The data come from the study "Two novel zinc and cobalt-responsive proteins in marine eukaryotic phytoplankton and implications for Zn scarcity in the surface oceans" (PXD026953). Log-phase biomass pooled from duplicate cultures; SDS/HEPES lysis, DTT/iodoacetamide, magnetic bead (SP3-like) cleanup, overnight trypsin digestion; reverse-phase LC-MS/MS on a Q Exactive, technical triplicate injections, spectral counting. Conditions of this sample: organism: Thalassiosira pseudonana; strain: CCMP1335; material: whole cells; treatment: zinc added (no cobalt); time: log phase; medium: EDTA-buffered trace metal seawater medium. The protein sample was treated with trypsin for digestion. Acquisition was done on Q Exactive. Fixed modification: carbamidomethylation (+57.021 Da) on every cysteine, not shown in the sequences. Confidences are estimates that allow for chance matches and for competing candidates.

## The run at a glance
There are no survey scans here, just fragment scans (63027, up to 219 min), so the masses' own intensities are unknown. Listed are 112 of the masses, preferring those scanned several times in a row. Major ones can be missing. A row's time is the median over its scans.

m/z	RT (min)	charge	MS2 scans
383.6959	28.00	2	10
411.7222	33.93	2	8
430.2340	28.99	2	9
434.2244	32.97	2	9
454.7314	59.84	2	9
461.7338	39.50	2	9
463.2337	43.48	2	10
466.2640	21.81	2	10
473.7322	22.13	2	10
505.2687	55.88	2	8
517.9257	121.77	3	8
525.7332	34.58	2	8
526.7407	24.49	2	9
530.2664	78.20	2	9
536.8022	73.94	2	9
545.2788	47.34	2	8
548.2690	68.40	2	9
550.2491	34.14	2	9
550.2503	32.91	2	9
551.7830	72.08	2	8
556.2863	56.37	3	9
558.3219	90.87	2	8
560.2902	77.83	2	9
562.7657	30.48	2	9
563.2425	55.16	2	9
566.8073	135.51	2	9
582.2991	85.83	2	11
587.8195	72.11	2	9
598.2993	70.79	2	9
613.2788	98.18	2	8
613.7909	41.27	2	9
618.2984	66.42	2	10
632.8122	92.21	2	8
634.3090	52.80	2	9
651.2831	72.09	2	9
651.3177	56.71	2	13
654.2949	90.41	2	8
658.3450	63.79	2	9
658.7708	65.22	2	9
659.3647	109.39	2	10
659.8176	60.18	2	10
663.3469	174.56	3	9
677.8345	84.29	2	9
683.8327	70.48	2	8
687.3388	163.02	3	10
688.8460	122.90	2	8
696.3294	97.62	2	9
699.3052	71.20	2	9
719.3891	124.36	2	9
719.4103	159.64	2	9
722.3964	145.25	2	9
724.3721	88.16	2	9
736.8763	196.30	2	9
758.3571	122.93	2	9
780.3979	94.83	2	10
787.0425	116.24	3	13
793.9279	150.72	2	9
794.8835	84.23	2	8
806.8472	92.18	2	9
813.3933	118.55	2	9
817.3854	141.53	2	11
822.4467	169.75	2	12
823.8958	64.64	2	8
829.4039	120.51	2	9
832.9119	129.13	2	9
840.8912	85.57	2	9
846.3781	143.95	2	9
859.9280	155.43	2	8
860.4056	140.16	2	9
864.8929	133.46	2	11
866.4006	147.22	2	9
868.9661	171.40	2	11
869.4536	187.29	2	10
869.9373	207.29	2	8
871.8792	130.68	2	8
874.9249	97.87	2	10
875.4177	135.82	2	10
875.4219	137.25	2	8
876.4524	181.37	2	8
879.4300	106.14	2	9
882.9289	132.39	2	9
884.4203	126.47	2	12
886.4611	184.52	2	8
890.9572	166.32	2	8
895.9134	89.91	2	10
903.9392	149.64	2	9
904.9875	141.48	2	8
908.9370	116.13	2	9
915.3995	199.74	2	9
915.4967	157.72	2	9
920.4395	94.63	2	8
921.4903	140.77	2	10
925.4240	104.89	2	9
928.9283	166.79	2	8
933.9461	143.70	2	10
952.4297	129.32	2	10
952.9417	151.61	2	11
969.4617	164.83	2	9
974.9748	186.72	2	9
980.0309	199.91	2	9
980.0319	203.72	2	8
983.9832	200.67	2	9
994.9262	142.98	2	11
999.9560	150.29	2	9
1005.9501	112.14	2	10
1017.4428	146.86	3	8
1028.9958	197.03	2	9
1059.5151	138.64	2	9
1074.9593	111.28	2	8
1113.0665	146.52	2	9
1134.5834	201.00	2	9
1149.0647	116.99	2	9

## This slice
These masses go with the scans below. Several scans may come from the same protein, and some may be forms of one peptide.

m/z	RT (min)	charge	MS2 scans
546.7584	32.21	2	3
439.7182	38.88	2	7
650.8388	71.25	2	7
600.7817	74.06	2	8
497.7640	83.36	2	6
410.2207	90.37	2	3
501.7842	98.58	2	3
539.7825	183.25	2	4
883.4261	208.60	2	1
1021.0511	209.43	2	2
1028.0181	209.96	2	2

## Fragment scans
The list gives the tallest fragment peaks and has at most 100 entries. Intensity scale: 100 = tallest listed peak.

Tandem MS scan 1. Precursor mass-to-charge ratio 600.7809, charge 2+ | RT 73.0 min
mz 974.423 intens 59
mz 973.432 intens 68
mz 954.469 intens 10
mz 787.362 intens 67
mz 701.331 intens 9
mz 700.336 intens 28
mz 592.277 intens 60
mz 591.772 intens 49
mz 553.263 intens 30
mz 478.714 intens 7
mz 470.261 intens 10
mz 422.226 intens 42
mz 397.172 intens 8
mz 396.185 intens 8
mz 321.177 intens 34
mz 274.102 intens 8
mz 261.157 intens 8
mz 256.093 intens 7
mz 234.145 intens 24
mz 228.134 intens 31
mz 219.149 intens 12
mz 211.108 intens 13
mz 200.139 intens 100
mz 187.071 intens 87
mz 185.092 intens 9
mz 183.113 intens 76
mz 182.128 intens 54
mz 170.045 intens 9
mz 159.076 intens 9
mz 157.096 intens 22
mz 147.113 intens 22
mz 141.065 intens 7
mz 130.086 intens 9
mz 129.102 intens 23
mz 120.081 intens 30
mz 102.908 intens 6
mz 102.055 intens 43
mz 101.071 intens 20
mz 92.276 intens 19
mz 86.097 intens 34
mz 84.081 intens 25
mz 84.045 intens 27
Peak annotations:
147.113,y(1) +K
234.145,y(2) +S
321.177,y(3) +S
422.226,y(4) +T
553.263,y(5) +M
700.336,y(6) +F
787.362,y(7) +S
973.432,y(9) +GE
228.134,b(2) +QV
129.102,y(1)-18
130.086,y(1)-17
478.714,y(9)-17^2
211.108,b(2)-17
396.185,b(4)-18
397.172,b(4)-17
101.071,a(1)
200.139,a(2)
591.772,precursor-18^2
592.277,precursor-17^2
157.096,int. VG
159.076,int. GE-28
187.071,int. GE
256.093,int. GES-18
274.102,int. GES
84.045,E-18 immonium
84.081,K-17 immonium
102.055,E immonium
120.081,F immonium
Possible identities: {"QVGESFMTSSK": "firm, 99%"}

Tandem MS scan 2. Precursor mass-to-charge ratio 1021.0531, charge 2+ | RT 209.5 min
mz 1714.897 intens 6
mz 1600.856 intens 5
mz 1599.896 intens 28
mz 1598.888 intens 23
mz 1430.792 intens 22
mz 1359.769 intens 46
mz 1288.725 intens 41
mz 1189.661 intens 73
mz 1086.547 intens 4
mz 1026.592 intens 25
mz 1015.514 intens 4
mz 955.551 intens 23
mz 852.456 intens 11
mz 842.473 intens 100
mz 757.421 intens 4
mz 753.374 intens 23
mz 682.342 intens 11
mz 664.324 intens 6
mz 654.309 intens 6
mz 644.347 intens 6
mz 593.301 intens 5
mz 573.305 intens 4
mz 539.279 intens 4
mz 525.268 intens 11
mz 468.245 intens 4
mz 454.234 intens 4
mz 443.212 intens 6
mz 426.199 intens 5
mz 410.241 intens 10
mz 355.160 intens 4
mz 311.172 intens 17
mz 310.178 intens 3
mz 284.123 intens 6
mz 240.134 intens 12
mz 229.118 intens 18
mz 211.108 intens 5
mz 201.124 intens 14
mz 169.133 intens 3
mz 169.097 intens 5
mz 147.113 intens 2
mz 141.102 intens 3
Peak annotations:
842.473,y(8)
955.551,y(9) +I
1026.592,y(10) +A
1189.661,y(11) +Y
1288.725,y(12) +V
1359.769,y(13) +A
1430.792,y(14) +A
1598.888,y(16) +PA
229.118,b(2) +EV
443.212,b(4) +VD
682.342,b(7) +PAA
753.374,b(8) +A
852.456,b(9) +V
1015.514,b(10) +Y
1086.547,b(11) +A
211.108,b(2)-18
310.178,b(3)-18
593.301,b(6)-18
664.324,b(7)-18
201.124,a(2)
141.102,int. PA-28
169.097,int. PA
240.134,int. PAA
284.123,int. DPA
311.172,int. PAAA
355.160,int. DPAA
410.241,int. PAAAV
573.305,int. PAAAVY
1599.896,y(16) iso1
Possible identities: {"EVVDPAAAVYAIPELASLGR": "good, 90%"}

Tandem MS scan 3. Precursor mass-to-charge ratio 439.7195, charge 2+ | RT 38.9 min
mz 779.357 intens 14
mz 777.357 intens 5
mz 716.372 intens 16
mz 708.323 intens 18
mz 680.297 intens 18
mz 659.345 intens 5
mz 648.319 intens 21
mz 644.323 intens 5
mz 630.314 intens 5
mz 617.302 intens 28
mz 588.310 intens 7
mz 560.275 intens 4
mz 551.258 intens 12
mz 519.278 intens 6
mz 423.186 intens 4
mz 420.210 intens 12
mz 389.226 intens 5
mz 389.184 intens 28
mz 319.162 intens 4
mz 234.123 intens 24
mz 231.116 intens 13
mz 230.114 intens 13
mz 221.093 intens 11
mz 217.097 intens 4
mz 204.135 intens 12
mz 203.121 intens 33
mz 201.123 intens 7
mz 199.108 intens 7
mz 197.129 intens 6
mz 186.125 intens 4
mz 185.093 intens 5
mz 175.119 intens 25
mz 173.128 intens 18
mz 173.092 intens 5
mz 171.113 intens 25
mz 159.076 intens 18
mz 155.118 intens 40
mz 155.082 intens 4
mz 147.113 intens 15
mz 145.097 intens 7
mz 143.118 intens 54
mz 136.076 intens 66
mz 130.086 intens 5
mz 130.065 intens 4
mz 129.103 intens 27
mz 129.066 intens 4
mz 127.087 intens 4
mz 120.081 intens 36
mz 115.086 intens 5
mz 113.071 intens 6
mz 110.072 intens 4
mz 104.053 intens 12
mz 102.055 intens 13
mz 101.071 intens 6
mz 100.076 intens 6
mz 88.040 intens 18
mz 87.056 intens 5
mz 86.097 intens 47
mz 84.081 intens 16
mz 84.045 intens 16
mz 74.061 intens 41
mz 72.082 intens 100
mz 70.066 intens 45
Peak annotations:
147.113,y(1) +K
204.135,y(2) +G
319.162,y(3) +D
420.210,y(4) +T
519.278,y(5) +V
648.319,y(6) +E
779.357,y(7) +M
231.116,b(2) +VM
560.275,b(5) +EVT
129.103,y(1)-18
130.086,y(1)-17
186.125,y(2)-18
630.314,y(6)-18
203.121,a(2)
72.082,V immonium
74.061,T immonium
84.045,E-18 immonium
84.081,K-17 immonium
88.040,D immonium
102.055,E immonium
104.053,M immonium
Possible identities: {"VMEVTDGK": "firm, 99%"}

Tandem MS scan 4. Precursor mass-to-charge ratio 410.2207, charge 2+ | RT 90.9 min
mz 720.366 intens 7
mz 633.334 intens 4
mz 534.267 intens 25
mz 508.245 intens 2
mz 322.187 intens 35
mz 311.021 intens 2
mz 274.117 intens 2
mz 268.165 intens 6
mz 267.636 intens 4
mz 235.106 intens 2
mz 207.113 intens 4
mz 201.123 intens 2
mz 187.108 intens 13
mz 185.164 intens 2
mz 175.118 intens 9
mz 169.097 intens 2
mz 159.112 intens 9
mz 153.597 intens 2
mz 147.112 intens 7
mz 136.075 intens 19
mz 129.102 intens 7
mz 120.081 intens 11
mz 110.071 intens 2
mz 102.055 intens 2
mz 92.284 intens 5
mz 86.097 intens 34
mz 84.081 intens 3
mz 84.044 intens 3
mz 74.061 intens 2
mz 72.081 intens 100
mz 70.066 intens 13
Peak annotations:
175.118,y(1) +R
322.187,y(2) +F
534.267,y(4) +PD
267.636,y(4)^2
633.334,y(5) +V
720.366,y(6) +S
187.108,b(2) +VS
169.097,b(2)-18
268.165,b(3)-18
159.112,a(2)
70.066,P immonium
72.081,V immonium
120.081,F immonium
Possible identities: {"VSVPDFR": "firm, 99%"}

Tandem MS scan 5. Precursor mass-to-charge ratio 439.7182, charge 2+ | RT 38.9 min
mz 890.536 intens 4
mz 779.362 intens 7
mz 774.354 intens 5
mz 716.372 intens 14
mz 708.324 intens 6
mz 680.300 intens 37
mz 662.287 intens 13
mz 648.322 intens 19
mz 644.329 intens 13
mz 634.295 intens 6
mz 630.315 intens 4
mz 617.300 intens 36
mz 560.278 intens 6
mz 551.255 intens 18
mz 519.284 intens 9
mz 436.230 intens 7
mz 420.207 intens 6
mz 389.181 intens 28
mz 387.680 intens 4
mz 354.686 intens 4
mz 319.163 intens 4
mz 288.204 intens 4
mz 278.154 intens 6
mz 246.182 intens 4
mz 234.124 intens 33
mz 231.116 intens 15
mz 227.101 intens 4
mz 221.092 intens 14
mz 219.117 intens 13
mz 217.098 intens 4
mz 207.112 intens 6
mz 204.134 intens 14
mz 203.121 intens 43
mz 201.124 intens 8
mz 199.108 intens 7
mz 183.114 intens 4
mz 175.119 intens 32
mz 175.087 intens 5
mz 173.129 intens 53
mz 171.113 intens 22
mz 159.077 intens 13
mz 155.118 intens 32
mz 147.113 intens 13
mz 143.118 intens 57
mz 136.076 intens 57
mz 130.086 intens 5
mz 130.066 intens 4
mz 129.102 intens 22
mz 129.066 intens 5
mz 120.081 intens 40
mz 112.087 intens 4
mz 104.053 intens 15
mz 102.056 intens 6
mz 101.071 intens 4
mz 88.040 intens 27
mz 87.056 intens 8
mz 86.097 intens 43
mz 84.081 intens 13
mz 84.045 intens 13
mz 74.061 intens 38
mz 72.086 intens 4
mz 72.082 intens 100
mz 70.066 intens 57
The same precursor as scan 3 and at about the same time. Recurring here: that scan's b(5), y(1), y(2), y(3), y(4), y(5), y(6) and y(7).
Peak annotations:
147.113,y(1) +K
204.134,y(2) +G
319.163,y(3) +D
420.207,y(4) +T
519.284,y(5) +V
648.322,y(6) +E
779.362,y(7) +M
231.116,b(2) +VM
560.278,b(5) +EVT
129.102,y(1)-18
130.086,y(1)-17
630.315,y(6)-18
203.121,a(2)
72.082,V immonium
74.061,T immonium
84.045,E-18 immonium
84.081,K-17 immonium
88.040,D immonium
102.056,E immonium
104.053,M immonium
Possible identities: {"VMEVTDGK": "firm, 99%"}

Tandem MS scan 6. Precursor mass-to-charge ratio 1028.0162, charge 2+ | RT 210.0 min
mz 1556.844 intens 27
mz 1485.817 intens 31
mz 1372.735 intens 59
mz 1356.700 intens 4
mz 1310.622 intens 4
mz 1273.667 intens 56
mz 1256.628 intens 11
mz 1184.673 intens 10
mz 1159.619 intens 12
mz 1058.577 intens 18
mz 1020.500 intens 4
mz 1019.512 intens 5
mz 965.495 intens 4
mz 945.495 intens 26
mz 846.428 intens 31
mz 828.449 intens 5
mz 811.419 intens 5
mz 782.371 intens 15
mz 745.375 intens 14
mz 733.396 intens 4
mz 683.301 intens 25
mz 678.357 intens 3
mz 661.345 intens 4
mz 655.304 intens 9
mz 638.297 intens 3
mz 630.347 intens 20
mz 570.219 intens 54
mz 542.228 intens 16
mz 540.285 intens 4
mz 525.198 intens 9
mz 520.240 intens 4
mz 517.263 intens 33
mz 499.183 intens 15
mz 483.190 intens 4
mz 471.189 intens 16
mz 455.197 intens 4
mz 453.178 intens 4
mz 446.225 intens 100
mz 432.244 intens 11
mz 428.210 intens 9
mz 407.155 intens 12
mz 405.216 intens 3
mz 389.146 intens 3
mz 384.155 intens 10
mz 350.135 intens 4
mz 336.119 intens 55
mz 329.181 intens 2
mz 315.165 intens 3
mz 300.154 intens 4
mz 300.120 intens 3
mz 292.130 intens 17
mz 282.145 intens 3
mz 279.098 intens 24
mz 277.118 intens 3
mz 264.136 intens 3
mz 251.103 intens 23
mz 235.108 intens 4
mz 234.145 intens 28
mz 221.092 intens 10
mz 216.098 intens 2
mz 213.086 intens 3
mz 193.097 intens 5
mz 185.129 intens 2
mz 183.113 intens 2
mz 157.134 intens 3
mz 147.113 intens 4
Peak annotations:
147.113,y(1) +K
234.145,y(2) +S
446.225,y(4) +PD
517.263,y(5) +A
630.347,y(6) +L
745.375,y(7) +D
846.428,y(8) +T
945.495,y(9) +V
1058.577,y(10) +L
1159.619,y(11) +T
1273.667,y(12) +N
1372.735,y(13) +V
1485.817,y(14) +I
1556.844,y(15) +A
279.098,b(2) +DY
336.119,b(3) +G
499.183,b(4) +Y
570.219,b(5) +A
683.301,b(6) +I
782.371,b(7) +V
428.210,y(4)-18
1256.628,y(12)-17
678.357,y(13)-17^2
251.103,a(2)
471.189,a(4)
542.228,a(5)
655.304,a(6)
1019.512,precursor-17^2
157.134,int. AI-28
185.129,int. AI
193.097,int. YG-28
213.086,int. PD
216.098,int. NT
221.092,int. YG
235.108,int. YA
292.130,int. GYA
300.120,int. PDS
300.154,int. DLA
315.165,int. VNT
329.181,int. NTL
384.155,int. YGY
405.216,int. GYAI
Possible identities: {"DYGYAIVNTLVTDLAPDSK": "firm, 99%"}

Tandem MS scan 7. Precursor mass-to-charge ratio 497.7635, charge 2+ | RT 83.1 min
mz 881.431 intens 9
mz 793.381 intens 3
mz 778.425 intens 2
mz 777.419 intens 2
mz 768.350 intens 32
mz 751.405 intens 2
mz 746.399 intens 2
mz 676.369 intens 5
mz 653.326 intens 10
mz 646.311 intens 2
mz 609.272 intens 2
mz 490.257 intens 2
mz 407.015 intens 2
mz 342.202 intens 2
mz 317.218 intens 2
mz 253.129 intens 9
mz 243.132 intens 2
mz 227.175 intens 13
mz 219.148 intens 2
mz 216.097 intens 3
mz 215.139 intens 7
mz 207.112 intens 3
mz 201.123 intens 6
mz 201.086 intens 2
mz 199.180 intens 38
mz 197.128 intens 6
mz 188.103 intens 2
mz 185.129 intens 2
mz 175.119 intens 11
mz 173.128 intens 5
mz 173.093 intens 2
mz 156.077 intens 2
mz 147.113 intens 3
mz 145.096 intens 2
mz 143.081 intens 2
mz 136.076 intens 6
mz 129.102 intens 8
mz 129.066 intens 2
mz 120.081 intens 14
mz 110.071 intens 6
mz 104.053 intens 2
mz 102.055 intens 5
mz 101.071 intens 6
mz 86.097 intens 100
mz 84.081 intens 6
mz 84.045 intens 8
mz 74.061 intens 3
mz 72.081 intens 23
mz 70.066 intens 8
Peak annotations:
175.119,y(1) +R
490.257,y(4) +TVD
653.326,y(5) +Y
768.350,y(6) +D
881.431,y(7) +L
227.175,b(2) +LL
342.202,b(3) +D
199.180,a(2)
173.128,int. TV-28
201.123,int. TV
72.081,V immonium
74.061,T immonium
86.097,L/I immonium
136.076,Y immonium
Possible identities: {"LLDYTVDR": "firm, 99%"}

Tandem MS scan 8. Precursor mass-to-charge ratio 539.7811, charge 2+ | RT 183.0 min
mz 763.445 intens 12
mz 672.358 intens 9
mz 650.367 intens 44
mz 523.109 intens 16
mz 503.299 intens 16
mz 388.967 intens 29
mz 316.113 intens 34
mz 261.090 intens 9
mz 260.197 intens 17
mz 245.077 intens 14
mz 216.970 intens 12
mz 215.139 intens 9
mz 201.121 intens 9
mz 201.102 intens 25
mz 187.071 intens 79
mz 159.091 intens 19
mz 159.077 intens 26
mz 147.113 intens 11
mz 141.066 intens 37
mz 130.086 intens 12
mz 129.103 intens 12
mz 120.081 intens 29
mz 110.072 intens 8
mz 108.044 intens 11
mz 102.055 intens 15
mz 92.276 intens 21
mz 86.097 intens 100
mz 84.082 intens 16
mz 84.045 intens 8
Peak annotations:
147.113,y(1) +K
260.197,y(2) +L
503.299,y(4) +GW
650.367,y(5) +F
763.445,y(6) +I
187.071,b(2) +AD
316.113,b(3) +E
129.103,y(1)-18
130.086,y(1)-17
159.077,a(2)
245.077,int. DE
84.045,E-18 immonium
84.082,K-17 immonium
86.097,L/I immonium
102.055,E immonium
120.081,F immonium
159.091,W immonium
Possible identities: {"ADEIFGWLK": "firm, 99%"}

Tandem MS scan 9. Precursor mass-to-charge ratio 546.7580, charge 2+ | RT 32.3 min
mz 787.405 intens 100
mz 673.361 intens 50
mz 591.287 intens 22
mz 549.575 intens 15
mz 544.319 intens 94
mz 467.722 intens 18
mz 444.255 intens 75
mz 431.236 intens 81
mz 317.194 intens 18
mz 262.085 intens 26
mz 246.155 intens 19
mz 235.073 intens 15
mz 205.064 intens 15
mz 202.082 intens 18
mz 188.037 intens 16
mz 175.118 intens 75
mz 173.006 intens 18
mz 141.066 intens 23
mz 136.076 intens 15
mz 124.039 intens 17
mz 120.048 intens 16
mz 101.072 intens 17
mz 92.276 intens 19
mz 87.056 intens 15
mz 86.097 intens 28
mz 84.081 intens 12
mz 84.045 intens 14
Peak annotations:
175.118,y(1) +R
246.155,y(2) +A
317.194,y(3) +A
431.236,y(4) +N
544.319,y(5) +I
673.361,y(6) +E
787.405,y(7) +N
467.722,y(8)^2 +M(ox)
141.066,b(2)-18
235.073,int. SM(ox)
262.085,int. M(ox)N
84.045,E-18 immonium
86.097,L/I immonium
87.056,N immonium
Possible identities: {"ASM(ox)NEINAAR": "firm, 99%"}

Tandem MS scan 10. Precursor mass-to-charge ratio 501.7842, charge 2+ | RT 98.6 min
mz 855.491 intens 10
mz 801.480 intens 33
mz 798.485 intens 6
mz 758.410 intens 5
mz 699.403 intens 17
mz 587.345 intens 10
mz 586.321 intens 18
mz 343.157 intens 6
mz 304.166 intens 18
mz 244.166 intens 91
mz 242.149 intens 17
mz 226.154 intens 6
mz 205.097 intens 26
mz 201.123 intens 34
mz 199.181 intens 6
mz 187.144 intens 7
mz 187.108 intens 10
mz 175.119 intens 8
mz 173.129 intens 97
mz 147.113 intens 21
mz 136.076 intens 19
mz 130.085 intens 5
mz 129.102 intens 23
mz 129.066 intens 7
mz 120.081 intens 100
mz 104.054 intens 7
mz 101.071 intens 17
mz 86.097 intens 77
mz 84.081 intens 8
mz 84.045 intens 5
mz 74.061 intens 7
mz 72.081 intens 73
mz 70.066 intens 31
Peak annotations:
147.113,y(1) +K
244.166,y(2) +P
586.321,y(5) +QVD
699.403,y(6) +I
855.491,y(8) +GV
205.097,b(2) +FG
304.166,b(3) +V
129.102,y(1)-18
130.085,y(1)-17
226.154,y(2)-18
242.149,int. IQ
70.066,P immonium
72.081,V immonium
84.045,Q-17 immonium
84.081,K-17 immonium
86.097,L/I immonium
101.071,Q immonium
120.081,F immonium
Possible identities: {"FGVIQVDPK": "firm, 99%"}

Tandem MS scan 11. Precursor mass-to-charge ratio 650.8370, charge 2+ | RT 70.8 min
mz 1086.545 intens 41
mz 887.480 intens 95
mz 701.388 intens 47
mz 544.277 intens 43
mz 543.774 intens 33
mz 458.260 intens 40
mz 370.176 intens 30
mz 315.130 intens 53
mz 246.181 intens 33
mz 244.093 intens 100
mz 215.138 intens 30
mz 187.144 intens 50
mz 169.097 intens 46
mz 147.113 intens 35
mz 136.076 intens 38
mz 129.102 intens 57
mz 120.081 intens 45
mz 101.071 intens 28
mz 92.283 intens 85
Peak annotations:
147.113,y(1) +K
246.181,y(2) +V
458.260,y(4) +PD
701.388,y(7) +TAA
887.480,y(9) +SV
244.093,b(3) +AGD
315.130,b(4) +A
129.102,y(1)-18
101.071,a(2)
169.097,int. AP
Possible identities: {"AGDAVSVTAAPDVK": "good, 90%"}

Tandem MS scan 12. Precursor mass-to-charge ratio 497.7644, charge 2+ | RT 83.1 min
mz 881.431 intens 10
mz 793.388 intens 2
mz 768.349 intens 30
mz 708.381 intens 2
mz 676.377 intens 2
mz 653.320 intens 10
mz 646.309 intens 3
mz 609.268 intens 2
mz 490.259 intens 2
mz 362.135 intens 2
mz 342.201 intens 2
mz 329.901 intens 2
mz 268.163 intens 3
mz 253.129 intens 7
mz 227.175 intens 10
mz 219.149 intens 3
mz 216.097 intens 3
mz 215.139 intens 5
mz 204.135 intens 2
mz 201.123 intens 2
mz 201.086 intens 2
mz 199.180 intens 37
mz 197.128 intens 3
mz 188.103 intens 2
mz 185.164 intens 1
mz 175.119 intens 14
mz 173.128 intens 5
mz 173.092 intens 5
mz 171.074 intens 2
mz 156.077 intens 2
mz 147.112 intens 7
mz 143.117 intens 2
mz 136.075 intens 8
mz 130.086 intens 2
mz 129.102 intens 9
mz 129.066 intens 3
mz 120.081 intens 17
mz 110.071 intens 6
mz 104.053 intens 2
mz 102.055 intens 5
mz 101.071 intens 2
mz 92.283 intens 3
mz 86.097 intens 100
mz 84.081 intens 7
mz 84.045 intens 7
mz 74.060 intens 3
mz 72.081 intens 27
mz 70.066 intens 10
The same precursor as scan 7 and at about the same time. Shared peaks include scan 7's b(2), b(3), y(1), y(4), y(5), y(6) and y(7).
Peak annotations:
175.119,y(1) +R
490.259,y(4) +TVD
653.320,y(5) +Y
768.349,y(6) +D
881.431,y(7) +L
227.175,b(2) +LL
342.201,b(3) +D
199.180,a(2)
173.128,int. TV-28
201.123,int. TV
72.081,V immonium
74.060,T immonium
86.097,L/I immonium
136.075,Y immonium
Possible identities: {"LLDYTVDR": "firm, 98%"}

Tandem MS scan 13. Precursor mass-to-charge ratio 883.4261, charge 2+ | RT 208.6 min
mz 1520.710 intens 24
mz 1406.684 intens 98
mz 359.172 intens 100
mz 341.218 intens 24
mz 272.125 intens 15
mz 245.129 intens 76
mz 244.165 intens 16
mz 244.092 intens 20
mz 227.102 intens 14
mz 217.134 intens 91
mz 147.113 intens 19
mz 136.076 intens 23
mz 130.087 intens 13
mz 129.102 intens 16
Peak annotations:
147.113,y(1) +K
1406.684,y(12)
1520.710,y(13) +N
245.129,b(2) +IM
359.172,b(3) +N
129.102,y(1)-18
130.087,y(1)-17
217.134,a(2)
Possible identities: {"IMNQALEDM(ox)QTDLVK as its M+1 isotope": "tentative, 50%", "PFNPEQAWFQEMLK as its M+1 isotope": "speculative, 15%", "anything else": "speculative, 35%"}

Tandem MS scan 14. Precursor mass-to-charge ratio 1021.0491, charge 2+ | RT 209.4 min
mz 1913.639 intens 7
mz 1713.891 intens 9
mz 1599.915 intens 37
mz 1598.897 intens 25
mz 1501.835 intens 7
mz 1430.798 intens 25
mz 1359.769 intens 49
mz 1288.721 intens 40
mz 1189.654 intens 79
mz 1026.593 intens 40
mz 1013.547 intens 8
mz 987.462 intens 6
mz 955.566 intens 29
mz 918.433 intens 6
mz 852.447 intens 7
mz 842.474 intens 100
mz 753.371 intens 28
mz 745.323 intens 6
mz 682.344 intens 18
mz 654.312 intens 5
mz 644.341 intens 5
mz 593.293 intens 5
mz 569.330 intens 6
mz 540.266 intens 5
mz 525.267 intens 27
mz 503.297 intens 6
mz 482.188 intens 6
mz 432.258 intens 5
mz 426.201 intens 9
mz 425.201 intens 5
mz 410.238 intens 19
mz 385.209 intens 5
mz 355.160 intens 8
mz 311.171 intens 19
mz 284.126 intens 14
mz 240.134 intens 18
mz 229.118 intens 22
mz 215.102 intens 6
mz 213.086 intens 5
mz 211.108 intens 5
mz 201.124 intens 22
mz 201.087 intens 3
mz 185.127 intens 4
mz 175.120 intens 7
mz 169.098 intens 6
The same precursor as scan 2 and at about the same time. Recurring here: scan 2's y(8), y(9), y(10), y(11), y(12), y(13), y(14) and y(16).
Peak annotations:
175.120,y(1) +R
432.258,y(4) +SLG
503.297,y(5) +A
842.474,y(8) +PEL
955.566,y(9) +I
1026.593,y(10) +A
1189.654,y(11) +Y
1288.721,y(12) +V
1359.769,y(13) +A
1430.798,y(14) +A
1501.835,y(15) +A
1598.897,y(16) +P
1713.891,y(17) +D
229.118,b(2) +EV
540.266,b(5) +VDP
682.344,b(7) +AA
753.371,b(8) +A
852.447,b(9) +V
211.108,b(2)-18
425.201,b(4)-18
593.293,b(6)-18
201.124,a(2)
169.098,int. PA
185.127,int. AI
213.086,int. DP
215.102,int. VD
240.134,int. PAA
284.126,int. DPA
311.171,int. PAAA
355.160,int. DPAA
410.238,int. PAAAV
Possible identities: {"EVVDPAAAVYAIPELASLGR": "firm, 99%"}

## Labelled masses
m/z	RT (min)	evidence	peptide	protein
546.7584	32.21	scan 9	ASM(ox)NEINAAR	Band 7 domain-containing protein (B8C1Y2)
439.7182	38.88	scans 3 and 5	VMEVTDGK	Enoyl reductase (ER) domain-containing protein (B8BXD9)
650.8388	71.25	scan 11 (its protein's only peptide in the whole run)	AGDAVSVTAAPDVK	cdc48-2 (rests on one peptide)
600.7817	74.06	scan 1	QVGESFMTSSK	Band 7 domain-containing protein (B8C1Y2)
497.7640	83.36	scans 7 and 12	LLDYTVDR	Enoyl reductase (ER) domain-containing protein (B8BXD9)
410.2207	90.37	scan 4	VSVPDFR	COP4
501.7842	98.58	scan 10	FGVIQVDPK	COP4
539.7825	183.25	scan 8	ADEIFGWLK	Enoyl reductase (ER) domain-containing protein (B8BXD9)
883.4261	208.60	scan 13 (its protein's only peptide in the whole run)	IMNQALEDM(ox)QTDLVK as its M+1 isotope (uncertain)	Uncharacterized protein (B8BVQ1), if the peptide is right (rests on one peptide)
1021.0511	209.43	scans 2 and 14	EVVDPAAAVYAIPELASLGR	COP4
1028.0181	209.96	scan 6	DYGYAIVNTLVTDLAPDSK	Band 7 domain-containing protein (B8C1Y2)

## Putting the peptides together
- Scans 1, 6 and 9: 3 peptides of Band 7 domain-containing protein (THAPSDRAFT_40630, B8C1Y2, Thalassiosira pseudonana). These scans cover residues 146-164, 167-176 and 277-287 of its 293 residues.
- Scans 2, 4, 10 and 14: 3 peptides of Coatomer subunit gamma (COP4, B8CB37, Thalassiosira pseudonana). These scans cover residues 639-658, 759-767 and 796-802 of its 908 residues.
- Scans 3, 5, 7, 8 and 12: 3 peptides of Enoyl reductase (ER) domain-containing protein (THAPSDRAFT_32955, B8BXD9, Thalassiosira pseudonana). These scans cover residues 187-194, 251-258 and 265-273 of its 311 residues.